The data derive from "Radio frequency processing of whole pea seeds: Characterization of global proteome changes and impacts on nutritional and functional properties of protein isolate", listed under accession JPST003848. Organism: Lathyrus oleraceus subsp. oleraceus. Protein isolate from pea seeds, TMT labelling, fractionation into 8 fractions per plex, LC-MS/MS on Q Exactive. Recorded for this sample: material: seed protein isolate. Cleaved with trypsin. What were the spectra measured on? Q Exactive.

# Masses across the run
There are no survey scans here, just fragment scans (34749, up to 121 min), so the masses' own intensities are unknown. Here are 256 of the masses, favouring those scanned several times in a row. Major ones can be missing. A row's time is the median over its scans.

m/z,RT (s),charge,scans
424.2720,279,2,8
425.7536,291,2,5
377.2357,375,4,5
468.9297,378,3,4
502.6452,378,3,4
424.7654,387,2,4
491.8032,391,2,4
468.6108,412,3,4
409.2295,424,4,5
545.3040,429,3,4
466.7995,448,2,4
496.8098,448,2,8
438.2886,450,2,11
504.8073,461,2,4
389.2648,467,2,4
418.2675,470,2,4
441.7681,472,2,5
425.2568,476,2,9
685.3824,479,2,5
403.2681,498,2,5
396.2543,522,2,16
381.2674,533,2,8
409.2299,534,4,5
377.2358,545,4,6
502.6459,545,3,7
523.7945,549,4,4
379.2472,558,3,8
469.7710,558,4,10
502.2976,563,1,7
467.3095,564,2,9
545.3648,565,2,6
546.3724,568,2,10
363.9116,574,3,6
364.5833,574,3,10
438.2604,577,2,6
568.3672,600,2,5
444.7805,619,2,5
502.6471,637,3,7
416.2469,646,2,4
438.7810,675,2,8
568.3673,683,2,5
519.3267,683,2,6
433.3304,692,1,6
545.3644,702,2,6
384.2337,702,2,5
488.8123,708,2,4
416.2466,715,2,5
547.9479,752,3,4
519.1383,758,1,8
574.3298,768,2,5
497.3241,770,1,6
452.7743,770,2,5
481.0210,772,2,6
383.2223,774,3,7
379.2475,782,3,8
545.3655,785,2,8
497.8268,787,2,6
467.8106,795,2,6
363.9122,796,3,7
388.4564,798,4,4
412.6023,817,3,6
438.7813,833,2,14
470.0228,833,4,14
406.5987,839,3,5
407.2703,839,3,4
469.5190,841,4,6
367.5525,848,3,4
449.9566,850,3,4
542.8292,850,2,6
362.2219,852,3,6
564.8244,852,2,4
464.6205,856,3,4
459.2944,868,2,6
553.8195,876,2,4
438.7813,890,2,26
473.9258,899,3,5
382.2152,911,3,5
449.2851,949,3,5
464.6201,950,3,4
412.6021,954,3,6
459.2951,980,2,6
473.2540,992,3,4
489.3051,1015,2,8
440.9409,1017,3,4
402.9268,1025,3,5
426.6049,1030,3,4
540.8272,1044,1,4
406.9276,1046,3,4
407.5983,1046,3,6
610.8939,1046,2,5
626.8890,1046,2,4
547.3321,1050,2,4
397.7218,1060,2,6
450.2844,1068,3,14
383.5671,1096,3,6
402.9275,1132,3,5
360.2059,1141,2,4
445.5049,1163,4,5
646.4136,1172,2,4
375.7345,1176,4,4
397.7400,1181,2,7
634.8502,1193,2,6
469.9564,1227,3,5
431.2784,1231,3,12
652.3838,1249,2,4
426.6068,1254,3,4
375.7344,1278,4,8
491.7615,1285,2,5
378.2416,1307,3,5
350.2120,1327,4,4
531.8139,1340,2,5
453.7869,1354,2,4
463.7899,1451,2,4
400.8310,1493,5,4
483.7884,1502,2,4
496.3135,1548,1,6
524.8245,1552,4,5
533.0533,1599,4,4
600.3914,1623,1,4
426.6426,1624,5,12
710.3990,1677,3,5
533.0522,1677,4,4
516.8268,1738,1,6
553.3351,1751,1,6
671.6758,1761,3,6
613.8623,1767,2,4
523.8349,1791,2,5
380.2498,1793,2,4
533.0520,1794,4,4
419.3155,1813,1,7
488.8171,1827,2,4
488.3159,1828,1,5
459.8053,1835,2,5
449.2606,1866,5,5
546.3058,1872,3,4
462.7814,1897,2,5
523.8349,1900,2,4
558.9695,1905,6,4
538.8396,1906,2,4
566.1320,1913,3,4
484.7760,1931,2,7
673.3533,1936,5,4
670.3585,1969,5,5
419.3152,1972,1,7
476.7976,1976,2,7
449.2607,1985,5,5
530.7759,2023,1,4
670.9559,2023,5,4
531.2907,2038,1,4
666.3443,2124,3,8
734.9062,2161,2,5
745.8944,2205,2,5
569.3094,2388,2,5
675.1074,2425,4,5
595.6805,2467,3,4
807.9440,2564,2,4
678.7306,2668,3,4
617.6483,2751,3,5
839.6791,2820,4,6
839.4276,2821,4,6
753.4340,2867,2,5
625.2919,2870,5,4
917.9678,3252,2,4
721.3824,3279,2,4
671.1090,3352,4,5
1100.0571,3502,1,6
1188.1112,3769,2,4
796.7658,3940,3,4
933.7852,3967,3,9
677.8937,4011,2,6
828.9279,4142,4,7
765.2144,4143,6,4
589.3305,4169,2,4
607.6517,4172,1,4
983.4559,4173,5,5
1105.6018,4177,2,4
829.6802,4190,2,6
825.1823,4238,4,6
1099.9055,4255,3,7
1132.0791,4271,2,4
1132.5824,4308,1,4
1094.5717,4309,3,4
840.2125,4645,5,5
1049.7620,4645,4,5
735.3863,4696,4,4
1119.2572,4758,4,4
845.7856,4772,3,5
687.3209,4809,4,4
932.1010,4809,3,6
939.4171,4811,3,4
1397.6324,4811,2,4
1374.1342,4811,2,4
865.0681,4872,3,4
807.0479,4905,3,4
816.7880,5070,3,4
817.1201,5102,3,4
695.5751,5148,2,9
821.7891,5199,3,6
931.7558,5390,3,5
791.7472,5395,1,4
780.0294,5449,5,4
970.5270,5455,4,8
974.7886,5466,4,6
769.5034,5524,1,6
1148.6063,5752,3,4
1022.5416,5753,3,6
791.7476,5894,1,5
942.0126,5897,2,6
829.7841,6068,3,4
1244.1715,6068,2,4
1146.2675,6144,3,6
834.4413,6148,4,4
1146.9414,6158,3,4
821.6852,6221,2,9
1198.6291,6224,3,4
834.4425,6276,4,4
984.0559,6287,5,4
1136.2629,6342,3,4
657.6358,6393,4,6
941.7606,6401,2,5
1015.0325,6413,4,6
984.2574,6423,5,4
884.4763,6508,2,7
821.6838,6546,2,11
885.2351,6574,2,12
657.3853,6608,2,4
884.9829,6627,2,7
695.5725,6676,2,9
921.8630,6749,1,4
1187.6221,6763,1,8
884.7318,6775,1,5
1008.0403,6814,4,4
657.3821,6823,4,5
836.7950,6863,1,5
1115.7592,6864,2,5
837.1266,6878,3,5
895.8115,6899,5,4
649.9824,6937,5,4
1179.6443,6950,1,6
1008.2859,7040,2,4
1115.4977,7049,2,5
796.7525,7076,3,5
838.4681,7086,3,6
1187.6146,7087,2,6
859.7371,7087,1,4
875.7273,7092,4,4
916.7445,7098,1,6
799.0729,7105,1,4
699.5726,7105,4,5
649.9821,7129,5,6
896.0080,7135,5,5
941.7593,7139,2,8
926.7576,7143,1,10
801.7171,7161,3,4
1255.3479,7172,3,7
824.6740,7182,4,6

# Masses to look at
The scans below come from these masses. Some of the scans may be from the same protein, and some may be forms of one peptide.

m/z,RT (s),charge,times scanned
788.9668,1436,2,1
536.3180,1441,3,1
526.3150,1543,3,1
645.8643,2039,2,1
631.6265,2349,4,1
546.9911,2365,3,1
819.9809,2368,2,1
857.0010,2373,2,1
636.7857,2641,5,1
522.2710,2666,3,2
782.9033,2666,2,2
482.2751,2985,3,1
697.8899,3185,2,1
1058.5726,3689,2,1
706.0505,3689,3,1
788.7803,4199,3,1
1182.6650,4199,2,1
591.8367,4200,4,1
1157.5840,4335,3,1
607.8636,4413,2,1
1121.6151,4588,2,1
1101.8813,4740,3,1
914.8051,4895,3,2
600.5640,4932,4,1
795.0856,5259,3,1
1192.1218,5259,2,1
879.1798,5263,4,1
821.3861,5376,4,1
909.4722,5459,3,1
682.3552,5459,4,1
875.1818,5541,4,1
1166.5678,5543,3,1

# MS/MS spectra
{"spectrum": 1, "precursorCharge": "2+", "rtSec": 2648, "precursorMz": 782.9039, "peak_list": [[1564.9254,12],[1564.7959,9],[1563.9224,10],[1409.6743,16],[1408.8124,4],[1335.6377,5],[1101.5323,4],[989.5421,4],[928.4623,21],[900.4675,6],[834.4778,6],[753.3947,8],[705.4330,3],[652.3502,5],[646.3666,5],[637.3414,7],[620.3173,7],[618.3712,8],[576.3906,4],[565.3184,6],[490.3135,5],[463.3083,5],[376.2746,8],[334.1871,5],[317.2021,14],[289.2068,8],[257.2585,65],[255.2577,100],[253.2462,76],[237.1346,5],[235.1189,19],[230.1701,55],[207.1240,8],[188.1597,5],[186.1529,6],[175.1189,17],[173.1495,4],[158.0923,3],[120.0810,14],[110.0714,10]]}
Ions assigned: 110.0714 = imm H | 120.0810 = imm F | 158.0923 = y1-NH3 | 175.1189 = y1 | 230.1701 = tag ion | 289.2068 = a1 | 317.2021 = b1 | 334.1871 = internal PHV | 565.3184 = b3 | 620.3173 = y5-NH3 | 637.3414 = y5 | 652.3502 = b4 | 900.4675 = a6 | 928.4623 = b6 | 1101.5323 = y9 | 1564.7959 = parent
Candidates, best first:
- [+229.1629]-SFTSEFPHVER: 99%

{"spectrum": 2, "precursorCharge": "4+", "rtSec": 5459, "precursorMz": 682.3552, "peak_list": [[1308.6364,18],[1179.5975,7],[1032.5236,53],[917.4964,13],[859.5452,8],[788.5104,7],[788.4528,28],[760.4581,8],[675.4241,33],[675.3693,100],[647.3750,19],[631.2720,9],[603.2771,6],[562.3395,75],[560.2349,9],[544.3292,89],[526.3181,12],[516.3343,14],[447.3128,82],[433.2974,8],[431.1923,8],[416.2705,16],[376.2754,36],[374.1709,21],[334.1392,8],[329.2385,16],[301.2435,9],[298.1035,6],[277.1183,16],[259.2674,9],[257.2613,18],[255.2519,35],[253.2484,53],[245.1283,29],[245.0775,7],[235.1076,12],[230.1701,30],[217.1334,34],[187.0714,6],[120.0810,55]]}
Ions assigned: 120.0810 = imm F | 187.0714 = internal EG | 217.1334 = internal PF-CO | 230.1701 = tag ion | 245.0775 = internal ED | 245.1283 = internal PF | 277.1183 = internal FE | 301.2435 = a1 | 329.2385 = b1 | 334.1392 = internal FEG | 374.1709 = internal FEP | 376.2754 = y1 | 416.2705 = b2 | 431.1923 = internal PFEG | 447.3128 = y2 | 516.3343 = a3 | 526.3181 = b3-H2O | 544.3292 = b3 | 560.2349 = internal PFEGE | 562.3395 = y3 | 631.2720 = internal PFEGEA | 647.3750 = a4 | 675.3693 = b4 | 675.4241 = y4 | 760.4581 = a5 | 788.4528 = b5 | 788.5104 = y5 | 859.5452 = y6 | 917.4964 = b6 | 1032.5236 = b7 | 1179.5975 = b8 | 1308.6364 = b9
Candidates, best first:
- [+229.1629]-VSQMIEDFEPFEGEALLDAK[+229.1629]: 99%

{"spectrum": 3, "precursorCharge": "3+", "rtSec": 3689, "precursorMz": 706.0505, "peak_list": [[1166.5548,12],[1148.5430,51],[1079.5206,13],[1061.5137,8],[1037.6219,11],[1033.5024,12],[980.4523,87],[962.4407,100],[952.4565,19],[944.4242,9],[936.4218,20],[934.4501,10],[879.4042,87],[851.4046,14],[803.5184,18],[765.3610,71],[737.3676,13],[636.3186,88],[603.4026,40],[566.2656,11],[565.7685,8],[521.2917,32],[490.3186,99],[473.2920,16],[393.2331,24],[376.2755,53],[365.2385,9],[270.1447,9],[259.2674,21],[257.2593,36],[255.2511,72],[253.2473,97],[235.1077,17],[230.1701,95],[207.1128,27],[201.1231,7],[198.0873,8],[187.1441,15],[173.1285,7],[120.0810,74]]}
Ions assigned: 120.0810 = imm F | 173.1285 = internal TV-CO | 201.1231 = internal TV | 207.1128 = internal SF-CO | 230.1701 = tag ion | 235.1077 = internal SF | 365.2385 = a1 | 376.2755 = y1 | 393.2331 = b1 | 473.2920 = y2-NH3 | 490.3186 = y2 | 521.2917 = b2 | 603.4026 = y3 | 636.3186 = b3 | 737.3676 = a4 | 765.3610 = b4 | 803.5184 = y5 | 851.4046 = a5 | 879.4042 = b5 | 952.4565 = a6 | 962.4407 = b6-H2O | 980.4523 = b6 | 1037.6219 = y7 | 1061.5137 = b7-H2O | 1079.5206 = b7 | 1148.5430 = b8-H2O | 1166.5548 = b8
Candidates, best first:
- [+229.1629]-YQDENTVSFVTLNK[+229.1629]: 99%

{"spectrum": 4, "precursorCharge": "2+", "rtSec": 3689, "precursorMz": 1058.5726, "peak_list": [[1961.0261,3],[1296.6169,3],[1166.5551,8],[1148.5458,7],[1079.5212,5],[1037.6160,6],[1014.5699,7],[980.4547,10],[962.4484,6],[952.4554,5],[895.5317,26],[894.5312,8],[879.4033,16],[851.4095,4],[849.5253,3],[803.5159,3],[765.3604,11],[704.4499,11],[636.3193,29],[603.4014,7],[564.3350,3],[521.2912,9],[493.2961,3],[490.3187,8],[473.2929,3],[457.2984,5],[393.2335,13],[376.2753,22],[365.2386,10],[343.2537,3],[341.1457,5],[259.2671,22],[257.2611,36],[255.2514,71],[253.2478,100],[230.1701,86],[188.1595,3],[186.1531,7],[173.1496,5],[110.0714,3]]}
Same neutral mass as scan 3, in a different charge state and at about the same time. Shared peaks include that scan's b6, b7, b8, y1, y2, y3, y5 and y7.
Ions assigned: 230.1701 = tag ion | 365.2386 = a1 | 376.2753 = y1 | 393.2335 = b1 | 473.2929 = y2-NH3 | 490.3187 = y2 | 493.2961 = a2 | 521.2912 = b2 | 603.4014 = y3 | 636.3193 = b3 | 704.4499 = y4 | 765.3604 = b4 | 803.5159 = y5 | 851.4095 = a5 | 879.4033 = b5 | 952.4554 = a6 | 962.4484 = b6-H2O | 980.4547 = b6 | 1037.6160 = y7 | 1079.5212 = b7 | 1148.5458 = b8-H2O | 1166.5551 = b8
Candidates, best first:
- [+229.1629]-YQDENTVSFVTLNK[+229.1629]: 99%

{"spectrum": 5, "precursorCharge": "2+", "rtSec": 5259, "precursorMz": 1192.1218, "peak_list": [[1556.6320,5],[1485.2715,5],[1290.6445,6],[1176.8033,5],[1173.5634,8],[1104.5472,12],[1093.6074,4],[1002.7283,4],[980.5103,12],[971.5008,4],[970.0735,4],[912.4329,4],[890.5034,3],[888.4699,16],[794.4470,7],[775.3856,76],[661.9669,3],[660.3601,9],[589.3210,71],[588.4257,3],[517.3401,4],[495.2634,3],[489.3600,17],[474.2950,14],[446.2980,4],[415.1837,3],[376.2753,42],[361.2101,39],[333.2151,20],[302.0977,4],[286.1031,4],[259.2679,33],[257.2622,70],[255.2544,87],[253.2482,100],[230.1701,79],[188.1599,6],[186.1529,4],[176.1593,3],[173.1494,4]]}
Ions assigned: 230.1701 = tag ion | 302.0977 = internal DAD | 333.2151 = a1 | 361.2101 = b1 | 376.2753 = y1 | 415.1837 = internal LDAD | 446.2980 = a2 | 474.2950 = b2 | 489.3600 = y2 | 588.4257 = y3 | 589.3210 = b3 | 660.3601 = b4 | 775.3856 = b5 | 794.4470 = y5 | 888.4699 = b6 | 971.5008 = b7-H2O | 980.5103 = y7 | 1104.5472 = b8 | 1173.5634 = b9-H2O | 1290.6445 = b10
Candidates, best first:
- [+229.1629]-MLDADITDSVIGEGC[+45.9877]VIK[+229.1629]: 90%

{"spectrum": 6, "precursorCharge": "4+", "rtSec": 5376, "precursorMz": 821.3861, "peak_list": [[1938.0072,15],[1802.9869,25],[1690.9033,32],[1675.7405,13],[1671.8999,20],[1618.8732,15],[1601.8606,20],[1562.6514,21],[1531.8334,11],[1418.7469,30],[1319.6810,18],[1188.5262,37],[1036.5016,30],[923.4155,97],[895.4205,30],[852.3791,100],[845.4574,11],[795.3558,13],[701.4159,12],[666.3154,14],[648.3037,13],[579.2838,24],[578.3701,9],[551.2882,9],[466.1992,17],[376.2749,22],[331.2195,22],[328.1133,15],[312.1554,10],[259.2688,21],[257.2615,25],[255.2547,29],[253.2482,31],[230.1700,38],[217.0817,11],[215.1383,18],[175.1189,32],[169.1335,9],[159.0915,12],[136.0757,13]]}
Ions assigned: 136.0757 = imm Y | 175.1189 = y1 | 215.1383 = internal TL | 217.0817 = internal SE | 230.1700 = tag ion | 331.2195 = y2 | 466.1992 = b2 | 551.2882 = a3 | 579.2838 = b3 | 648.3037 = b4-H2O | 666.3154 = b4 | 795.3558 = b5 | 852.3791 = b6 | 895.4205 = a7 | 923.4155 = b7 | 1036.5016 = b8 | 1188.5262 = y9 | 1562.6514 = y13 | 1675.7405 = y14
Candidates, best first:
- [+229.1629]-SC[+45.9877]ISEGAIIEDTLLMGADYYETDADRR: 90%

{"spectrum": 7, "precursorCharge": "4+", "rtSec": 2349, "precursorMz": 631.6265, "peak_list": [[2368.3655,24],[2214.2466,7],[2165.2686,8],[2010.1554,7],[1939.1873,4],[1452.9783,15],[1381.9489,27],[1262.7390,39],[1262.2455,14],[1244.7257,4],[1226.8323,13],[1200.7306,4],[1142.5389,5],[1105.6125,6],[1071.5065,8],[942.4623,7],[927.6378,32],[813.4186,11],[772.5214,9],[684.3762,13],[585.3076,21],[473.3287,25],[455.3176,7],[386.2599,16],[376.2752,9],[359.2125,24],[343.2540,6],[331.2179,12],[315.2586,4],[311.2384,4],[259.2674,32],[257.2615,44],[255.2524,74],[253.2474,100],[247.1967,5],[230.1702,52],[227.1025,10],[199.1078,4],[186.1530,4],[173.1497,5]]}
Ions assigned: 230.1702 = tag ion | 331.2179 = a1 | 359.2125 = b1 | 376.2752 = y1 | 455.3176 = y2-H2O | 473.3287 = y2 | 585.3076 = b3 | 684.3762 = b4 | 813.4186 = b5 | 927.6378 = y4 | 942.4623 = b6 | 1071.5065 = b7 | 1142.5389 = b8 | 1262.2455 = parent++ | 1262.7390 = parent++ iso1 | 1381.9489 = y6 | 1452.9783 = y7 | 1939.1873 = y11 | 2165.2686 = y13
Candidates, best first:
- [+229.1629]-EPEVEEEAPK[+229.1629]PK[+229.1629]PK[+229.1629]: 99%

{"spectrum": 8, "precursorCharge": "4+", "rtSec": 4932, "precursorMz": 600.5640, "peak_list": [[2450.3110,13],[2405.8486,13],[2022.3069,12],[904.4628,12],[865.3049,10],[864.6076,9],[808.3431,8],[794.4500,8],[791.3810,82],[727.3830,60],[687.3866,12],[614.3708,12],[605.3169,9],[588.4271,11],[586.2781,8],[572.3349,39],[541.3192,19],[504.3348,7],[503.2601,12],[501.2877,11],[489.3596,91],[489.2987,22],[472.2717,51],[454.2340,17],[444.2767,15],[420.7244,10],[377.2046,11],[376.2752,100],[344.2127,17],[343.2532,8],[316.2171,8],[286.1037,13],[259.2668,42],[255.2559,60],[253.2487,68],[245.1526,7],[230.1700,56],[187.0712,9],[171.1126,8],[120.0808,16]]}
Compared with scan 5, the neutral mass is about 16.00 Da heavier. Shared peaks include scan 5's y1, y2, y3 and y5. Moved by the same mass: that scan's b1 to 377.2046, b3 to 605.3169, b5 to 791.3810, b6 to 904.4628.
Ions assigned: 230.1700 = tag ion | 376.2752 = y1 | 377.2046 = b1 | 489.3596 = y2 | 541.3192 = b3-CH4SO | 588.4271 = y3 | 605.3169 = b3 | 727.3830 = b5-CH4SO | 791.3810 = b5 | 794.4500 = y5 | 904.4628 = b6
Candidates, best first:
- [+229.1629]-M[+15.9949]LDADITDSVIGEGC[+45.9877]VIK[+229.1629]: 90%

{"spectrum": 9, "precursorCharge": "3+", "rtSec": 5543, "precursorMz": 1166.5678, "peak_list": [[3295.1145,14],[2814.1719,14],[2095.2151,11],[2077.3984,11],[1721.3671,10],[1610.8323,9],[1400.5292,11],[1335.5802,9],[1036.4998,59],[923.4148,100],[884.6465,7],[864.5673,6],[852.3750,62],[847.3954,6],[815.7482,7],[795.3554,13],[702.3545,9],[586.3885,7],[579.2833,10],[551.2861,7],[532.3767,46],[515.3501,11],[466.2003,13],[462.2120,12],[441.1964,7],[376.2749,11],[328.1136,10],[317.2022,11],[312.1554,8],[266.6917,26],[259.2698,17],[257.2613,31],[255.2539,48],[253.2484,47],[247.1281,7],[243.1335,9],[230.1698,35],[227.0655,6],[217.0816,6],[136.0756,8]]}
Ions assigned: 136.0756 = imm Y | 217.0816 = internal SE | 230.1698 = tag ion | 243.1335 = internal IE | 266.6917 = y2++ | 317.2022 = b1 | 466.2003 = b2 | 515.3501 = y2-NH3 | 532.3767 = y2 | 551.2861 = a3 | 579.2833 = b3 | 702.3545 = y9++ | 795.3554 = b5 | 852.3750 = b6 | 923.4148 = b7 | 1036.4998 = b8
Candidates, best first:
- [+229.1629]-SC[+45.9877]ISEGAIIEDTLLMGADYYETEADK[+229.1629]R: 90%

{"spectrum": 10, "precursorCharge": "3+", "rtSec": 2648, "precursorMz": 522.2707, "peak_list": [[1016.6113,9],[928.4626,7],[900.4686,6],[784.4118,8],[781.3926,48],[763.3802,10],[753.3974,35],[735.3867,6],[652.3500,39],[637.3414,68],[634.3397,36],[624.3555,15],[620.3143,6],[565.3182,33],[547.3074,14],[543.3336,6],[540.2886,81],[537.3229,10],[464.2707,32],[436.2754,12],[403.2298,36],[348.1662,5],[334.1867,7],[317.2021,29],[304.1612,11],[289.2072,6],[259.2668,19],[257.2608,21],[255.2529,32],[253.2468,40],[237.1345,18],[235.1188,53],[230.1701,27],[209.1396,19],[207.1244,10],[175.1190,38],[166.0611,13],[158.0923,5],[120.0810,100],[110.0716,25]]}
The same neutral mass as scan 1, in a different charge state and at about the same time. Shared peaks include that scan's b1, b3, b4, b6, y1 and y5.
Ions assigned: 110.0716 = imm H | 120.0810 = imm F | 158.0923 = y1-NH3 | 175.1190 = y1 | 207.1244 = internal PH-CO | 209.1396 = internal HV-CO | 230.1701 = tag ion | 235.1188 = internal PH | 237.1345 = internal HV | 289.2072 = a1 | 304.1612 = y2 | 317.2021 = b1 | 334.1867 = internal PHV | 403.2298 = y3 | 436.2754 = a2 | 464.2707 = b2 | 537.3229 = a3 | 540.2886 = y4 | 547.3074 = b3-H2O | 565.3182 = b3 | 620.3143 = y5-NH3 | 624.3555 = a4 | 634.3397 = b4-H2O | 637.3414 = y5 | 652.3500 = b4 | 753.3974 = a5 | 763.3802 = b5-H2O | 781.3926 = b5 | 784.4118 = y6 | 900.4686 = a6 | 928.4626 = b6
Candidates, best first:
- [+229.1629]-SFTSEFPHVER: 99%

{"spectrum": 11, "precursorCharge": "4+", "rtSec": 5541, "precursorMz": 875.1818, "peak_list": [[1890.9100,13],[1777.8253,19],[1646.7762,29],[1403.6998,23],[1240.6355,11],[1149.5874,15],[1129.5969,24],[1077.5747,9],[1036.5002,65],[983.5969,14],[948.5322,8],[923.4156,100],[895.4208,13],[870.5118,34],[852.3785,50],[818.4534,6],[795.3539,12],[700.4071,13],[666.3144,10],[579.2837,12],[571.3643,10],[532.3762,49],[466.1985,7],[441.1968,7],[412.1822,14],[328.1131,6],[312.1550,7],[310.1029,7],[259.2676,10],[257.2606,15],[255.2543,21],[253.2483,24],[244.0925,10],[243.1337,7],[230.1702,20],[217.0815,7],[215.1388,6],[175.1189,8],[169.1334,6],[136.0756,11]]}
Same neutral mass as scan 9, in a different charge state and at about the same time. The peaks in common include that scan's b2, b3, b5, b6, b7, b8 and y2.
Ions assigned: 136.0756 = imm Y | 175.1189 = y1 | 215.1388 = internal TL | 217.0815 = internal SE | 230.1702 = tag ion | 243.1337 = internal IE | 244.0925 = internal GAD | 466.1985 = b2 | 532.3762 = y2 | 579.2837 = b3 | 666.3144 = b4 | 795.3539 = b5 | 852.3785 = b6 | 895.4208 = a7 | 923.4156 = b7 | 948.5322 = y6 | 1036.5002 = b8 | 1077.5747 = y7 | 1149.5874 = b9 | 1240.6355 = y8 | 1403.6998 = y9 | 1646.7762 = y12 | 1777.8253 = y13 | 1890.9100 = y14
Candidates, best first:
- [+229.1629]-SC[+45.9877]ISEGAIIEDTLLMGADYYETEADK[+229.1629]R: 90%
Probable second peptide in the scan: [+229.1629]-LLDELGIPAQDVPVDQFTPLGR (3+, m/z 874.82): 571.3643 = b3 | 700.4071 = b4 | 818.4534 = y7 | 870.5118 = b6 | 983.5969 = b7 | 1129.5969 = y10

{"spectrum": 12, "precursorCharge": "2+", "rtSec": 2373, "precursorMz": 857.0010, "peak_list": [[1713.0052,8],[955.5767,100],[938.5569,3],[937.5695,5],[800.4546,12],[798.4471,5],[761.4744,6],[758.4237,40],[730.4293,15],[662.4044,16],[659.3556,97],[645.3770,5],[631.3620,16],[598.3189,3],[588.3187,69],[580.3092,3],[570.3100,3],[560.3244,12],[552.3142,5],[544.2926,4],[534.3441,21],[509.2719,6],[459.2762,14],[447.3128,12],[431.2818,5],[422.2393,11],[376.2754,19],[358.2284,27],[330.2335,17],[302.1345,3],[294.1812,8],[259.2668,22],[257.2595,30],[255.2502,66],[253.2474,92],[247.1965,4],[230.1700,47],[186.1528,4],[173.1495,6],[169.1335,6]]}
Ions assigned: 230.1700 = tag ion | 294.1812 = internal VPP | 302.1345 = internal TEA | 330.2335 = a1 | 358.2284 = b1 | 376.2754 = y1 | 422.2393 = internal PPVQ | 431.2818 = a2 | 447.3128 = y2 | 459.2762 = b2 | 509.2719 = internal PPVQS | 534.3441 = y3 | 560.3244 = a3 | 570.3100 = b3-H2O | 580.3092 = internal PPVQSA | 588.3187 = b3 | 631.3620 = a4 | 645.3770 = y4-NH3 | 659.3556 = b4 | 662.4044 = y4 | 730.4293 = a5 | 758.4237 = b5 | 761.4744 = y5 | 937.5695 = y7-H2O | 938.5569 = y7-NH3 | 955.5767 = y7
Candidates, best first:
- [+229.1629]-QTEAVPPVQSAK[+229.1629]: 99%

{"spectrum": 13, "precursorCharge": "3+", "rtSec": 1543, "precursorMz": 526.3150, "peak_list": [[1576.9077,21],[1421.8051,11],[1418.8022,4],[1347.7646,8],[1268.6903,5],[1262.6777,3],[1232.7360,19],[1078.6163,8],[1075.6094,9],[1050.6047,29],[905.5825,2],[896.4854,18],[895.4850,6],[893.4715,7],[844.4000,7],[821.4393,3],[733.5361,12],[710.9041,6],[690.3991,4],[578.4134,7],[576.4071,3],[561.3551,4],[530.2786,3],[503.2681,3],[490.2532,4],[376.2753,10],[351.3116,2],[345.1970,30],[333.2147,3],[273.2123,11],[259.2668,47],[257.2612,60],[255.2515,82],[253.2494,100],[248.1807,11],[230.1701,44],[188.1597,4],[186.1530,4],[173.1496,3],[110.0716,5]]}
Ions assigned: 230.1701 = tag ion | 345.1970 = b1 | 376.2753 = y1 | 530.2786 = b4 | 733.5361 = y2 | 844.4000 = b8 | 905.5825 = y4 | 1232.7360 = y9
Candidates, best first:
- [+229.1629]-DGGAAAGDK[+229.1629]K[+229.1629]: 90%

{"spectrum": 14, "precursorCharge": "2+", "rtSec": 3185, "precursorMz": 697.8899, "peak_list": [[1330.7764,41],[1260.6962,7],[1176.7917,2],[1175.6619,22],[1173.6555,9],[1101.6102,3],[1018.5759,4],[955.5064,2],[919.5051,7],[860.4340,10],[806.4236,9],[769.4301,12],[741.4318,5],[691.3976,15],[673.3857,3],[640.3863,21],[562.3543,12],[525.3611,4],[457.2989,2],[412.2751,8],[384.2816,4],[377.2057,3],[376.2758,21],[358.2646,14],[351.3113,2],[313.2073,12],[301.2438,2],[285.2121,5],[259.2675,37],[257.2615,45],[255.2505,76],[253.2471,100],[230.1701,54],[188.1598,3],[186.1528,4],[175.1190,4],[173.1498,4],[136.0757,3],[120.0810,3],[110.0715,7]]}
Ions assigned: 230.1701 = tag ion | 358.2646 = y1-H2O | 376.2758 = y1 | 377.2057 = b1 | 412.2751 = b2-CH4SO | 525.3611 = b3-CH4SO | 562.3543 = y2 | 640.3863 = b4-CH4SO | 673.3857 = y3-H2O | 691.3976 = y3 | 769.4301 = b5-CH4SO | 806.4236 = y4 | 919.5051 = y5 | 955.5064 = b6-CH4SO | 1018.5759 = y6
Candidates, best first:
- [+229.1629]-M[+15.9949]VLDEWK[+229.1629]: 90%

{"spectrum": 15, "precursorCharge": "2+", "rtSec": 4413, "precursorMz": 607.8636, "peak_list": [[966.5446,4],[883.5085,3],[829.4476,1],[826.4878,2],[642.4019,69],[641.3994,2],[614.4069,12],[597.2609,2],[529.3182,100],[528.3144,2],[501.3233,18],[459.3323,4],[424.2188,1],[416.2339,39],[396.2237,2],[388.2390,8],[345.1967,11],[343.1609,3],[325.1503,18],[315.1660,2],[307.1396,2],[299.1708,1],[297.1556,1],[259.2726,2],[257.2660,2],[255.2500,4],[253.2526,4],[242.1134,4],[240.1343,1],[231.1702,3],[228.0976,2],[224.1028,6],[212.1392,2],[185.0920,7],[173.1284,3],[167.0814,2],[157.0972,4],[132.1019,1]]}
Ions assigned: 132.1019 = y1 | 157.0972 = internal PS-CO | 167.0814 = internal PS-H2O | 185.0920 = internal PS | 224.1028 = internal PSG-H2O | 231.1702 = y2 | 242.1134 = internal PSG | 343.1609 = internal PSGT | 345.1967 = b1 | 388.2390 = a2 | 416.2339 = b2 | 501.3233 = a3 | 529.3182 = b3 | 614.4069 = a4 | 642.4019 = b4 | 826.4878 = b6 | 883.5085 = b7 | 966.5446 = b8-H2O
Candidates, best first:
- [+229.1629]-DALIPSGTVI: 99%

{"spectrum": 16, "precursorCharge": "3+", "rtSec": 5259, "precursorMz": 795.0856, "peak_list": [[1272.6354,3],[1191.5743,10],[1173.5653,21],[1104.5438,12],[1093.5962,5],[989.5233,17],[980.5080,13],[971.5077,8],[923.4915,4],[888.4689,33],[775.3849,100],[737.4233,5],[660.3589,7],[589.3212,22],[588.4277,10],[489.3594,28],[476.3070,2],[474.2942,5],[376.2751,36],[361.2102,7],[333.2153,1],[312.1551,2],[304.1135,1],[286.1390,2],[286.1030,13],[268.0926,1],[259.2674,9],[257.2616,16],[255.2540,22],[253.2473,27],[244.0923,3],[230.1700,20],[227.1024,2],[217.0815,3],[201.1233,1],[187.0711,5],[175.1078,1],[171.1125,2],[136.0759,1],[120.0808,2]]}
The same neutral mass as scan 5, at another charge and at about the same time. Recurring here: that scan's b4, b5, b6, b8, y1, y2, y3 and y7.
Ions assigned: 171.1125 = internal IG | 187.0711 = internal DA | 217.0815 = internal TD | 230.1700 = tag ion | 244.0923 = internal GEG | 286.1030 = internal TDS-H2O | 304.1135 = internal TDS | 333.2153 = a1 | 361.2102 = b1 | 376.2751 = y1 | 474.2942 = b2 | 489.3594 = y2 | 588.4277 = y3 | 589.3212 = b3 | 660.3589 = b4 | 737.4233 = y4 | 775.3849 = b5 | 888.4689 = b6 | 923.4915 = y6 | 971.5077 = b7-H2O | 980.5080 = y7 | 989.5233 = b7 | 1093.5962 = y8 | 1104.5438 = b8 | 1173.5653 = b9-H2O | 1191.5743 = b9 | 1272.6354 = b10-H2O
Candidates, best first:
- [+229.1629]-MLDADITDSVIGEGC[+45.9877]VIK[+229.1629]: 90%

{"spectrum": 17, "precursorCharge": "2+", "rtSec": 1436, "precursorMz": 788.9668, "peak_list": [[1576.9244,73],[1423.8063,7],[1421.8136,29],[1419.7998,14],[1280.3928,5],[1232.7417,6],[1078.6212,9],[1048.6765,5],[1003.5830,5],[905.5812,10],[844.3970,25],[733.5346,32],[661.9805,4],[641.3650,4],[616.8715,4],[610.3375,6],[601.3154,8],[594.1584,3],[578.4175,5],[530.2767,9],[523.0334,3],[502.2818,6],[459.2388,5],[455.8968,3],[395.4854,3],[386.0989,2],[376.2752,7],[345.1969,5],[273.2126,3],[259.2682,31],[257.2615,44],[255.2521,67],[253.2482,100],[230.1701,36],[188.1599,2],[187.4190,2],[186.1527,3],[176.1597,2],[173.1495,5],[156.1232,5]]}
Same neutral mass as scan 13, in a different charge state, but 2 min earlier. Shared peaks include that scan's b1, b4, b8, y1, y2, y4 and y9.
Ions assigned: 230.1701 = tag ion | 345.1969 = b1 | 376.2752 = y1 | 459.2388 = b3 | 502.2818 = a4 | 530.2767 = b4 | 601.3154 = b5 | 616.8715 = y9++ | 733.5346 = y2 | 844.3970 = b8 | 905.5812 = y4 | 1232.7417 = y9 | 1576.9244 = parent
Candidates, best first:
- [+229.1629]-DGGAAAGDK[+229.1629]K[+229.1629]: 99%

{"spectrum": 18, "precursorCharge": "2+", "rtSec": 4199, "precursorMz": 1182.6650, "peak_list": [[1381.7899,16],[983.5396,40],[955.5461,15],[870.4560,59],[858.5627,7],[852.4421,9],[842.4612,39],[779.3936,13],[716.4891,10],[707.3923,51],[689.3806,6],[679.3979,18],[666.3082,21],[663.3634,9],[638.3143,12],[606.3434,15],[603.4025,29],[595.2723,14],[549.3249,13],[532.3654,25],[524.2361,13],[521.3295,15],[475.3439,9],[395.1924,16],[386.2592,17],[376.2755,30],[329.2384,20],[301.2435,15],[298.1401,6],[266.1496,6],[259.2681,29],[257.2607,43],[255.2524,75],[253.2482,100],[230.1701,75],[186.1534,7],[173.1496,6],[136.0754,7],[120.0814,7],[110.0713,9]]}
Ions assigned: 136.0754 = imm Y | 230.1701 = tag ion | 266.1496 = internal PPA | 298.1401 = internal PAE | 301.2435 = a1 | 329.2384 = b1 | 376.2755 = y1 | 386.2592 = b2 | 395.1924 = internal PPAE | 475.3439 = y2 | 521.3295 = a3 | 524.2361 = internal PPAEE | 532.3654 = y3 | 549.3249 = b3 | 595.2723 = internal PPAEEA | 603.4025 = y4 | 606.3434 = b4 | 679.3979 = a5 | 689.3806 = b5-H2O | 707.3923 = b5 | 716.4891 = y5 | 842.4612 = a6 | 852.4421 = b6-H2O | 858.5627 = y7 | 870.4560 = b6 | 955.5461 = a7 | 983.5396 = b7 | 1381.7899 = y12
Candidates, best first:
- [+229.1629]-VGYGTYLPPAEEAAIAGVK[+229.1629]: 99%

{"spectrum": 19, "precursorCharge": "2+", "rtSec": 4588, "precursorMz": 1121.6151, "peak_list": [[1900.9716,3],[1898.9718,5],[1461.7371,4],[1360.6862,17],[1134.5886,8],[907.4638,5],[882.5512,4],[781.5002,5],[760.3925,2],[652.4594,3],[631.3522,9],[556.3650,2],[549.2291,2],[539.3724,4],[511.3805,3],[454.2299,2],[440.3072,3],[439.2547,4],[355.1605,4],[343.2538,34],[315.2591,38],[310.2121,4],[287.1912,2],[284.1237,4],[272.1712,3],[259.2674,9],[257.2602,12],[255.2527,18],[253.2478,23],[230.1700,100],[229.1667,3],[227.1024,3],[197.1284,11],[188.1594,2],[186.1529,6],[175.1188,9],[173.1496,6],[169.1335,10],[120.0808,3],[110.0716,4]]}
Ions assigned: 120.0808 = imm F | 175.1188 = y1 | 230.1700 = tag ion | 284.1237 = internal PEG | 310.2121 = internal PVL | 315.2591 = a1 | 343.2538 = b1 | 355.1605 = internal PEGA | 439.2547 = internal PVLE | 440.3072 = b2 | 454.2299 = internal PEGAV | 511.3805 = a3 | 539.3724 = b3 | 631.3522 = y6 | 652.4594 = b4 | 760.3925 = y7 | 781.5002 = b5 | 882.5512 = b6 | 907.4638 = y8 | 1134.5886 = y11 | 1360.6862 = y13 | 1461.7371 = y14
Candidates, best first:
- [+229.1629]-IPVLETPEGAVFESNAIAR: 99%

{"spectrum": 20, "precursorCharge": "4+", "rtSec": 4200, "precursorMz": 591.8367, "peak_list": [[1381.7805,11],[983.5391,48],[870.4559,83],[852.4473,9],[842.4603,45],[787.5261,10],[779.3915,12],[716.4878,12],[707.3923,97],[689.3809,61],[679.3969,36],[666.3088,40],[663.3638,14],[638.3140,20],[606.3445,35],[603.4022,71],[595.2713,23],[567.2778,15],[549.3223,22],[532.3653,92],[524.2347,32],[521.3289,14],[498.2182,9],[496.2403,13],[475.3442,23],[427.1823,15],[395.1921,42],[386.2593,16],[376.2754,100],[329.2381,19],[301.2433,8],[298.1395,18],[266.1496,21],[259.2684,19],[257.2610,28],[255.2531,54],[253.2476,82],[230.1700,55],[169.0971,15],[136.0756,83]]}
Same neutral mass as scan 18, at another charge and at about the same time. The peaks in common include that scan's b6, b7, y1, y2, y3, y4, y5 and y12.
Ions assigned: 136.0756 = imm Y | 169.0971 = internal PA | 230.1700 = tag ion | 266.1496 = internal PPA | 298.1395 = internal PAE | 301.2433 = a1 | 329.2381 = b1 | 376.2754 = y1 | 386.2593 = b2 | 395.1921 = internal PPAE | 427.1823 = internal PAEE | 475.3442 = y2 | 498.2182 = internal PAEEA | 521.3289 = a3 | 524.2347 = internal PPAEE | 532.3653 = y3 | 549.3223 = b3 | 595.2713 = internal PPAEEA | 603.4022 = y4 | 606.3445 = b4 | 679.3969 = a5 | 689.3809 = b5-H2O | 707.3923 = b5 | 716.4878 = y5 | 787.5261 = y6 | 842.4603 = a6 | 852.4473 = b6-H2O | 870.4559 = b6 | 983.5391 = b7 | 1381.7805 = y12
Candidates, best first:
- [+229.1629]-VGYGTYLPPAEEAAIAGVK[+229.1629]: 99%

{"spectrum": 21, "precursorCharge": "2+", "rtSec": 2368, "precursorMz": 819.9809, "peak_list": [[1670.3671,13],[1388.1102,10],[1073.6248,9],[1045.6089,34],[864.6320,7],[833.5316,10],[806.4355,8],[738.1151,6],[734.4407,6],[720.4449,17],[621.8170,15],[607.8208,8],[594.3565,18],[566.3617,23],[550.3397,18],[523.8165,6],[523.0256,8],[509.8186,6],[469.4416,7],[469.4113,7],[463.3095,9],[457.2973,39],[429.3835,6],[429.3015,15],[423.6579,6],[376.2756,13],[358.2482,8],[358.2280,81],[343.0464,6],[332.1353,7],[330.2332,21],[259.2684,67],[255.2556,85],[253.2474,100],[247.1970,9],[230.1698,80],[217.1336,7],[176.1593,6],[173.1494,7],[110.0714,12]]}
Ions assigned: 110.0714 = imm H | 230.1698 = tag ion | 330.2332 = a1 | 358.2280 = b1 | 376.2756 = y1 | 429.3015 = a2 | 457.2973 = b2 | 463.3095 = y2 | 550.3397 = y3 | 566.3617 = a3 | 594.3565 = b3 | 720.4449 = y5 | 806.4355 = b5 | 833.5316 = y6 | 1045.6089 = y8
Candidates, best first:
- [+229.1629]-QVHPDIGISSK[+229.1629]: 99%

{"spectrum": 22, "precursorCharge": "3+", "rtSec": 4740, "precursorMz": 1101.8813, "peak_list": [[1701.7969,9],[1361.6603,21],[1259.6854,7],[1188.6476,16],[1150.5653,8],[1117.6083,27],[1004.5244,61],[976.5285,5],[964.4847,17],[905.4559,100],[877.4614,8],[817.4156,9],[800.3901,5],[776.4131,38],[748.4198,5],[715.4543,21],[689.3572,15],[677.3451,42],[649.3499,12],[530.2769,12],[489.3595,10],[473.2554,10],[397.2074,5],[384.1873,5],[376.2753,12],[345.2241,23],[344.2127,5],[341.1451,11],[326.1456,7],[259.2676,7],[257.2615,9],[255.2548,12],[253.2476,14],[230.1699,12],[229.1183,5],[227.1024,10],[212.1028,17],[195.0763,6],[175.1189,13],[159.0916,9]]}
Ions assigned: 159.0916 = imm W | 175.1189 = y1 | 212.1028 = internal NP | 227.1024 = internal PE | 229.1183 = internal VE | 230.1699 = tag ion | 326.1456 = internal NPN | 341.1451 = internal PEN | 344.2127 = b1 | 345.2241 = y3 | 473.2554 = b2 | 530.2769 = b3 | 649.3499 = a4 | 677.3451 = b4 | 689.3572 = y7 | 748.4198 = a5 | 776.4131 = b5 | 800.3901 = y8-NH3 | 817.4156 = y8 | 877.4614 = a6 | 905.4559 = b6 | 964.4847 = y9 | 976.5285 = a7 | 1004.5244 = b7 | 1117.6083 = b8 | 1150.5653 = y10 | 1188.6476 = b9 | 1259.6854 = b10 | 1361.6603 = y12 | 1701.7969 = y15
Candidates, best first:
- [+229.1629]-NEGFVEVLAAQQSPENPNWFQGTADAVR: 99%

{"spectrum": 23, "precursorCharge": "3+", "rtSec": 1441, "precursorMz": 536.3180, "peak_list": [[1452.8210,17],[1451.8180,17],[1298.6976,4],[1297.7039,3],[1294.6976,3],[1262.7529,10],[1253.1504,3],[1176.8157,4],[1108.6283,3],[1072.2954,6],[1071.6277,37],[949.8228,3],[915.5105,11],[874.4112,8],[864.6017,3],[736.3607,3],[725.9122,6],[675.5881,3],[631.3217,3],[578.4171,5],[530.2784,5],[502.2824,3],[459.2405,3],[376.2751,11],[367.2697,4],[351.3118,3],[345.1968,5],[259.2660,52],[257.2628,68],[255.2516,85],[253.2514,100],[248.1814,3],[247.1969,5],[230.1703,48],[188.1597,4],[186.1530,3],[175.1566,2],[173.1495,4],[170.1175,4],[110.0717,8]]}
Ions assigned: 230.1703 = tag ion | 345.1968 = b1 | 367.2697 = y2++ | 376.2751 = y1 | 459.2405 = b3 | 502.2824 = a4 | 530.2784 = b4 | 631.3217 = b5 | 874.4112 = b8 | 1262.7529 = y9
Candidates, best first:
- [+229.1629]-DGGATAGDK[+229.1629]K[+229.1629]: 90%

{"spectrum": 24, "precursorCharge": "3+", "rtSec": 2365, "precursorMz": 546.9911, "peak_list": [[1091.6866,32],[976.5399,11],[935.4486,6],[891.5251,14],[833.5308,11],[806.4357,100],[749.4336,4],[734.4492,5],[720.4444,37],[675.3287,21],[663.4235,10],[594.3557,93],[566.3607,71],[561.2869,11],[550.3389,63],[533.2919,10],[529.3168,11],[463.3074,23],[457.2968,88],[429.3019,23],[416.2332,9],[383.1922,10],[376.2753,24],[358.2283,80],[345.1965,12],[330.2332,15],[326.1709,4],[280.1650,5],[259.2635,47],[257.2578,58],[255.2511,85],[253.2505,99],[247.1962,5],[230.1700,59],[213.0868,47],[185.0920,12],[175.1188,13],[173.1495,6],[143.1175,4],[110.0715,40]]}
Same neutral mass as scan 21, in a different charge state and at about the same time. Shared peaks include that scan's b2, b3, b5, y1, y2, y3, y5 and y6.
Ions assigned: 110.0715 = imm H | 185.0920 = internal PD-CO | 213.0868 = internal PD | 230.1700 = tag ion | 326.1709 = internal PDI | 330.2332 = a1 | 358.2283 = b1 | 376.2753 = y1 | 383.1922 = internal PDIG | 429.3019 = a2 | 457.2968 = b2 | 463.3074 = y2 | 550.3389 = y3 | 566.3607 = a3 | 594.3557 = b3 | 663.4235 = y4 | 720.4444 = y5 | 806.4357 = b5 | 833.5308 = y6 | 976.5399 = b7
Candidates, best first:
- [+229.1629]-QVHPDIGISSK[+229.1629]: 99%

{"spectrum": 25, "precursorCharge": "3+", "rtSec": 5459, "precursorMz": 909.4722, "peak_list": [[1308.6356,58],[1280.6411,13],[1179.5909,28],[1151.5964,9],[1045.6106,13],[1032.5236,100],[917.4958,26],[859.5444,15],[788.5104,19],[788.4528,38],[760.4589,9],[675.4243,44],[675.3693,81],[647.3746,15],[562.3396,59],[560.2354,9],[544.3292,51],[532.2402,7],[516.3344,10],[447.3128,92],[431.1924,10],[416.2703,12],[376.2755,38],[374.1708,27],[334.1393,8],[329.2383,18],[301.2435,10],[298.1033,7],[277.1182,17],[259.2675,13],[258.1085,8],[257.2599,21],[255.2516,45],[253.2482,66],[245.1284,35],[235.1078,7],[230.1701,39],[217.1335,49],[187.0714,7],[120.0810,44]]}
Same neutral mass as scan 2, at another charge and at about the same time. Shared peaks include scan 2's b8, b9, y1, y2, y3, y4, y5 and y6.
Ions assigned: 120.0810 = imm F | 187.0714 = internal EG | 217.1335 = internal PF-CO | 230.1701 = tag ion | 245.1284 = internal PF | 258.1085 = internal GEA | 277.1182 = internal FE | 301.2435 = a1 | 329.2383 = b1 | 334.1393 = internal FEG | 374.1708 = internal FEP | 376.2755 = y1 | 416.2703 = b2 | 431.1924 = internal PFEG | 447.3128 = y2 | 516.3344 = a3 | 544.3292 = b3 | 560.2354 = internal PFEGE | 562.3396 = y3 | 647.3746 = a4 | 675.3693 = b4 | 675.4243 = y4 | 760.4589 = a5 | 788.4528 = b5 | 788.5104 = y5 | 859.5444 = y6 | 917.4958 = b6 | 1032.5236 = b7 | 1045.6106 = y8 | 1151.5964 = a8 | 1179.5909 = b8 | 1280.6411 = a9 | 1308.6356 = b9
Candidates, best first:
- [+229.1629]-VSQMIEDFEPFEGEALLDAK[+229.1629]: 99%

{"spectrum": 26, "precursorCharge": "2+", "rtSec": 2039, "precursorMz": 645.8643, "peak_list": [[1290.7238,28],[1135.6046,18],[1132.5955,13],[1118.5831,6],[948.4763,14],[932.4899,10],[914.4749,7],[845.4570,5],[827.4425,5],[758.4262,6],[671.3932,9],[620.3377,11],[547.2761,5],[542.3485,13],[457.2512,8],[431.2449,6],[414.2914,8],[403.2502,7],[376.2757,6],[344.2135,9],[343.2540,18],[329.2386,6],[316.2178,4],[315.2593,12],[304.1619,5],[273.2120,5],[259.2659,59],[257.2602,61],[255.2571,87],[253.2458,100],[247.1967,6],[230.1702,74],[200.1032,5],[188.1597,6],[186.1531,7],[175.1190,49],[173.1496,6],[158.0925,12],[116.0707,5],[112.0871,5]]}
Ions assigned: 112.0871 = imm R-NH3 | 158.0925 = y1-NH3 | 175.1190 = y1 | 230.1702 = tag ion | 315.2593 = a1 | 343.2540 = b1 | 414.2914 = b2 | 542.3485 = b3 | 620.3377 = y6 | 671.3932 = b4 | 758.4262 = b5 | 827.4425 = b6-H2O | 845.4570 = b6 | 914.4749 = b7-H2O | 932.4899 = b7 | 948.4763 = y9 | 1290.7238 = parent
Candidates, best first:
- [+229.1629]-LAQESSSLAR: 99%

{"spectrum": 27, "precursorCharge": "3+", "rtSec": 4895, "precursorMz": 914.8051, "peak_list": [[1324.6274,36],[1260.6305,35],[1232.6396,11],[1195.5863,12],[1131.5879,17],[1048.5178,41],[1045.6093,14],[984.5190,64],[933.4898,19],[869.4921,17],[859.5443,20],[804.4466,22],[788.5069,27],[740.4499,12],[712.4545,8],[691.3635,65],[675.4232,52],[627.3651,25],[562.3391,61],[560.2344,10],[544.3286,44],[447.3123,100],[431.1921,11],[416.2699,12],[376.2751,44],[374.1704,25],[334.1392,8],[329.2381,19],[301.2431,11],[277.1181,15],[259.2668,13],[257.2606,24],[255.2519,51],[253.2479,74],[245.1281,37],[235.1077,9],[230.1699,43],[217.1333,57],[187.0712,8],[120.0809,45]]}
Compared with scan 25, this peptide measures about 16.00 Da heavier. Recurring here: scan 25's b3, y1, y2, y3, y4, y5, y6 and y8. Shifted by that mass: scan 25's b4 to 691.3635, b5 to 804.4466, b6 to 933.4898, b7 to 1048.5178, b8 to 1195.5863.
Ions assigned: 120.0809 = imm F | 187.0712 = internal EG | 217.1333 = internal PF-CO | 230.1699 = tag ion | 245.1281 = internal PF | 277.1181 = internal FE | 301.2431 = a1 | 329.2381 = b1 | 334.1392 = internal FEG | 374.1704 = internal FEP | 376.2751 = y1 | 416.2699 = b2 | 431.1921 = internal PFEG | 447.3123 = y2 | 544.3286 = b3 | 560.2344 = internal PFEGE | 562.3391 = y3 | 627.3651 = b4-CH4SO | 675.4232 = y4 | 691.3635 = b4 | 740.4499 = b5-CH4SO | 788.5069 = y5 | 804.4466 = b5 | 859.5443 = y6 | 869.4921 = b6-CH4SO | 933.4898 = b6 | 984.5190 = b7-CH4SO | 1045.6093 = y8 | 1048.5178 = b7 | 1131.5879 = b8-CH4SO | 1195.5863 = b8 | 1260.6305 = b9-CH4SO | 1324.6274 = b9
Candidates, best first:
- [+229.1629]-VSQM[+15.9949]IEDFEPFEGEALLDAK[+229.1629]: 99%

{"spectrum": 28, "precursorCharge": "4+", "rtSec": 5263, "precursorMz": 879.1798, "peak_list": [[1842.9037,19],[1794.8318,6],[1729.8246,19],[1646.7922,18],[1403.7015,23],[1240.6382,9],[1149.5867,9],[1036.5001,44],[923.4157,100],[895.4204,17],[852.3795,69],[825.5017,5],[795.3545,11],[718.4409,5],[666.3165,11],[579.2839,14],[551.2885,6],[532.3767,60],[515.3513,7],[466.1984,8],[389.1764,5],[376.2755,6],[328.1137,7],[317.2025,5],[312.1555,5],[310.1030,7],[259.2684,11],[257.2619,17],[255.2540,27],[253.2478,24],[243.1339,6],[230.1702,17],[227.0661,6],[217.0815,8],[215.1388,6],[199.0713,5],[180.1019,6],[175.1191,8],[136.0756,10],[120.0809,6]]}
Relative to scan 11, this peptide measures about 15.99 Da heavier. Recurring here: scan 11's b7, b8, b9, y1, y2, y8, y9 and y12.
Ions assigned: 136.0756 = imm Y | 175.1191 = y1 | 199.0713 = internal SE-H2O | 215.1388 = internal TL | 217.0815 = internal SE | 230.1702 = tag ion | 243.1339 = internal IE | 317.2025 = b1 | 466.1984 = b2 | 515.3513 = y2-NH3 | 532.3767 = y2 | 551.2885 = a3 | 579.2839 = b3 | 666.3165 = b4 | 718.4409 = y4 | 795.3545 = b5 | 852.3795 = b6 | 895.4204 = a7 | 923.4157 = b7 | 1036.5001 = b8 | 1149.5867 = b9 | 1240.6382 = y8 | 1403.7015 = y9 | 1646.7922 = y12 | 1729.8246 = y13-CH4SO | 1842.9037 = y14-CH4SO
Candidates, best first:
- [+229.1629]-SC[+45.9877]ISEGAIIEDTLLM[+15.9949]GADYYETEADK[+229.1629]R: 90%

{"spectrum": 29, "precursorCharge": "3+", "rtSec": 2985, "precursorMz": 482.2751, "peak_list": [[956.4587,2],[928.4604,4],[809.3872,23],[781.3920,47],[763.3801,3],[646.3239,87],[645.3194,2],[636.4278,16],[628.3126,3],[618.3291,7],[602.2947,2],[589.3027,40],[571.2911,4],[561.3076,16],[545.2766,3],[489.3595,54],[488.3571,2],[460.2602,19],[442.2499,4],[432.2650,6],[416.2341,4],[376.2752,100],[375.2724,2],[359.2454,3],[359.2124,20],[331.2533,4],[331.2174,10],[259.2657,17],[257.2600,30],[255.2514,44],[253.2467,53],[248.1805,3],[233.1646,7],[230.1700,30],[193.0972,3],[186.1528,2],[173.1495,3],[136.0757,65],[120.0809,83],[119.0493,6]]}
Ions assigned: 120.0809 = imm F | 136.0757 = imm Y | 230.1700 = tag ion | 331.2174 = a1 | 359.2124 = b1 | 359.2454 = y1-NH3 | 376.2752 = y1 | 432.2650 = a2 | 442.2499 = b2-H2O | 460.2602 = b2 | 489.3595 = y2 | 561.3076 = a3 | 571.2911 = b3-H2O | 589.3027 = b3 | 618.3291 = a4 | 628.3126 = b4-H2O | 636.4278 = y3 | 646.3239 = b4 | 781.3920 = a5 | 809.3872 = b5 | 928.4604 = a6 | 956.4587 = b6
Candidates, best first:
- [+229.1629]-ETEGYFIK[+229.1629]: 99%

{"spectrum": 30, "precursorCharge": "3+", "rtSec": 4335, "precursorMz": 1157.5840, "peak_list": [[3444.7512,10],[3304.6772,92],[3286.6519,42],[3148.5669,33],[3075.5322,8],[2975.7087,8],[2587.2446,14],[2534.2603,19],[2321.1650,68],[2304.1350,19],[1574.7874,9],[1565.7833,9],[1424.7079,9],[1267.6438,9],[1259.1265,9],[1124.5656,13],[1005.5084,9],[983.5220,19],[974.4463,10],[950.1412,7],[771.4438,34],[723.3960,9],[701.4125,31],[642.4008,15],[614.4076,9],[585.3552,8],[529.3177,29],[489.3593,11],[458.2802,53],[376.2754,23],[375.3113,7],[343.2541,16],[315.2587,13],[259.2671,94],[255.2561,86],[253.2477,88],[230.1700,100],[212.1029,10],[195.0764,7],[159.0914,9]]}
Ions assigned: no assignments
Candidates, best first: no reliable match

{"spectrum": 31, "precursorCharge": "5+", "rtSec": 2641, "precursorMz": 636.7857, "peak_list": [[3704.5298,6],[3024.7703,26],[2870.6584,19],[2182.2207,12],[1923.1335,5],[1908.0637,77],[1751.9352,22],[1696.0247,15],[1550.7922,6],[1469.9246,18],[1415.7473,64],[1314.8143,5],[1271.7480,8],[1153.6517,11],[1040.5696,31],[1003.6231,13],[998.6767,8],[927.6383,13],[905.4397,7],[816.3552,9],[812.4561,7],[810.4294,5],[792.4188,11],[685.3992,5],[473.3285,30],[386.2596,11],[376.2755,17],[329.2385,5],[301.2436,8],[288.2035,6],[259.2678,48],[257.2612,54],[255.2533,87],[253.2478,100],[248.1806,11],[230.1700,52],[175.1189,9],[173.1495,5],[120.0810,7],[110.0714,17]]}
Ions assigned: 230.1700 = tag ion | 301.2436 = a1 | 329.2385 = b1 | 376.2755 = y1 | 473.3285 = y2 | 927.6383 = y4 | 998.6767 = y5 | 1469.9246 = b7 | 1696.0247 = b9 | 2182.2207 = b13
Candidates, best first:
- [+229.1629]-VAEK[+229.1629]PK[+229.1629]EPEVEEEAPK[+229.1629]PK[+229.1629]: 90%

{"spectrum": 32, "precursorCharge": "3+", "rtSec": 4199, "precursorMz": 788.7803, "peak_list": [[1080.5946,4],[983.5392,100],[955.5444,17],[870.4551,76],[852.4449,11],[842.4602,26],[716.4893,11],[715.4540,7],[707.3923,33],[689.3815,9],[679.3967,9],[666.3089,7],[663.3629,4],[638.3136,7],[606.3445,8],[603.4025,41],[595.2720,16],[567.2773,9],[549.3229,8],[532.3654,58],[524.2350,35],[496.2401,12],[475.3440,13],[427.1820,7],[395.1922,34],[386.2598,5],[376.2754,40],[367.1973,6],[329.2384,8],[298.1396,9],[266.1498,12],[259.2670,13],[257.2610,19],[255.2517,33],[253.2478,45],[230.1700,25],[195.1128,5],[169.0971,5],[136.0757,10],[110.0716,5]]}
The same neutral mass as scan 20, at another charge and at about the same time. The peaks in common include scan 20's b5, b6, b7, y1, y2, y3, y4 and y5.
Ions assigned: 136.0757 = imm Y | 169.0971 = internal PA | 195.1128 = internal PP | 230.1700 = tag ion | 266.1498 = internal PPA | 298.1396 = internal PAE | 329.2384 = b1 | 376.2754 = y1 | 386.2598 = b2 | 395.1922 = internal PPAE | 427.1820 = internal PAEE | 475.3440 = y2 | 524.2350 = internal PPAEE | 532.3654 = y3 | 549.3229 = b3 | 595.2720 = internal PPAEEA | 603.4025 = y4 | 606.3445 = b4 | 679.3967 = a5 | 689.3815 = b5-H2O | 707.3923 = b5 | 716.4893 = y5 | 842.4602 = a6 | 852.4449 = b6-H2O | 870.4551 = b6 | 955.5444 = a7 | 983.5392 = b7 | 1080.5946 = b8
Candidates, best first:
- [+229.1629]-VGYGTYLPPAEEAAIAGVK[+229.1629]: 99%

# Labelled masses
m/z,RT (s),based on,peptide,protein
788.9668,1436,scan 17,[+229.1629]-DGGAAAGDK[+229.1629]K[+229.1629],Histone H2B (A0A9D4WP72)
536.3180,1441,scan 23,[+229.1629]-DGGATAGDK[+229.1629]K[+229.1629],a variant or close relative of Histone H2B (A0A9D4WP72)
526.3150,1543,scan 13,[+229.1629]-DGGAAAGDK[+229.1629]K[+229.1629],Histone H2B (A0A9D4WP72)
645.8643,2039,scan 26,[+229.1629]-LAQESSSLAR,a variant or close relative of Histone H2B (A0A9D4WP72)
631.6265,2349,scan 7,[+229.1629]-EPEVEEEAPK[+229.1629]PK[+229.1629]PK[+229.1629],Elongation factor 1-gamma (A0A9D4X517)
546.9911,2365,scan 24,[+229.1629]-QVHPDIGISSK[+229.1629],Histone H2B (A0A9D4WP72)
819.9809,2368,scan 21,[+229.1629]-QVHPDIGISSK[+229.1629],Histone H2B (A0A9D4WP72)
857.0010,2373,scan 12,[+229.1629]-QTEAVPPVQSAK[+229.1629],Elongation factor 1-gamma (A0A9D4X517)
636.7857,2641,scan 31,[+229.1629]-VAEK[+229.1629]PK[+229.1629]EPEVEEEAPK[+229.1629]PK[+229.1629],Elongation factor 1-gamma (A0A9D4X517)
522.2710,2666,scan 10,[+229.1629]-SFTSEFPHVER,a variant or close relative of Elongation factor 1-gamma (A0A9D4X517)
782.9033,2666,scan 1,[+229.1629]-SFTSEFPHVER,a variant or close relative of Elongation factor 1-gamma (A0A9D4X517)
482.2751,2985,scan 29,[+229.1629]-ETEGYFIK[+229.1629],Glucose-1-phosphate adenylyltransferase (A0A9D5AFT4)
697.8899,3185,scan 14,[+229.1629]-M[+15.9949]VLDEWK[+229.1629],Elongation factor 1-gamma (A0A9D4X517)
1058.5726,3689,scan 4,[+229.1629]-YQDENTVSFVTLNK[+229.1629],Elongation factor 1-gamma (A0A9D4X517)
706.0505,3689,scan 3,[+229.1629]-YQDENTVSFVTLNK[+229.1629],Elongation factor 1-gamma (A0A9D4X517)
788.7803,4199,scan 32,[+229.1629]-VGYGTYLPPAEEAAIAGVK[+229.1629],Elongation factor 1-gamma (A0A9D4X517)
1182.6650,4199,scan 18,[+229.1629]-VGYGTYLPPAEEAAIAGVK[+229.1629],Elongation factor 1-gamma (A0A9D4X517)
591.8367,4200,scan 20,[+229.1629]-VGYGTYLPPAEEAAIAGVK[+229.1629],Elongation factor 1-gamma (A0A9D4X517)
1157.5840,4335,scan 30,unknown,-
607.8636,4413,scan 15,[+229.1629]-DALIPSGTVI,Glucose-1-phosphate adenylyltransferase (A0A9D5AFT4)
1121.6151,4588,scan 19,[+229.1629]-IPVLETPEGAVFESNAIAR,a variant or close relative of Elongation factor 1-gamma (A0A9D4X517)
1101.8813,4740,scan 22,[+229.1629]-NEGFVEVLAAQQSPENPNWFQGTADAVR,Glucose-1-phosphate adenylyltransferase (A0A9D5AFT4)
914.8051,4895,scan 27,[+229.1629]-VSQM[+15.9949]IEDFEPFEGEALLDAK[+229.1629],Elongation factor 1-gamma (A0A9D4X517)
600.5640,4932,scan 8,[+229.1629]-M[+15.9949]LDADITDSVIGEGC[+45.9877]VIK[+229.1629],Glucose-1-phosphate adenylyltransferase (A0A9D5AFT4)
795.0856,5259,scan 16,[+229.1629]-MLDADITDSVIGEGC[+45.9877]VIK[+229.1629],Glucose-1-phosphate adenylyltransferase (A0A9D5AFT4)
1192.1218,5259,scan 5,[+229.1629]-MLDADITDSVIGEGC[+45.9877]VIK[+229.1629],Glucose-1-phosphate adenylyltransferase (A0A9D5AFT4)
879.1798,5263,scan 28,[+229.1629]-SC[+45.9877]ISEGAIIEDTLLM[+15.9949]GADYYETEADK[+229.1629]R,a variant or close relative of Glucose-1-phosphate adenylyltransferase (A0A9D5AFT4)
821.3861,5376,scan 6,[+229.1629]-SC[+45.9877]ISEGAIIEDTLLMGADYYETDADRR,Glucose-1-phosphate adenylyltransferase (A0A9D5AFT4)
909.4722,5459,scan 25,[+229.1629]-VSQMIEDFEPFEGEALLDAK[+229.1629],Elongation factor 1-gamma (A0A9D4X517)
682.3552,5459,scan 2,[+229.1629]-VSQMIEDFEPFEGEALLDAK[+229.1629],Elongation factor 1-gamma (A0A9D4X517)
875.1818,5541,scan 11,[+229.1629]-SC[+45.9877]ISEGAIIEDTLLMGADYYETEADK[+229.1629]R,a variant or close relative of Glucose-1-phosphate adenylyltransferase (A0A9D5AFT4)
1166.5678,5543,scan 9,[+229.1629]-SC[+45.9877]ISEGAIIEDTLLMGADYYETEADK[+229.1629]R,a variant or close relative of Glucose-1-phosphate adenylyltransferase (A0A9D5AFT4)

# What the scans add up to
- Scans 1, 2, 3, 4, 7, 10, 12, 14, 18, 19, 20, 25, 27, 31 and 32: 9 peptides of Elongation factor 1-gamma (KIW84_040009, A0A9D4X517) or of its close relatives.
- Scans 5, 6, 8, 9, 11, 15, 16, 22, 28 and 29: 6 peptides of Glucose-1-phosphate adenylyltransferase (KIW84_053106, A0A9D5AFT4) or of its close relatives.
- Scans 13, 17, 21, 23, 24 and 26: 4 peptides of Histone H2B (KIW84_052169, A0A9D4WP72) or of its close relatives.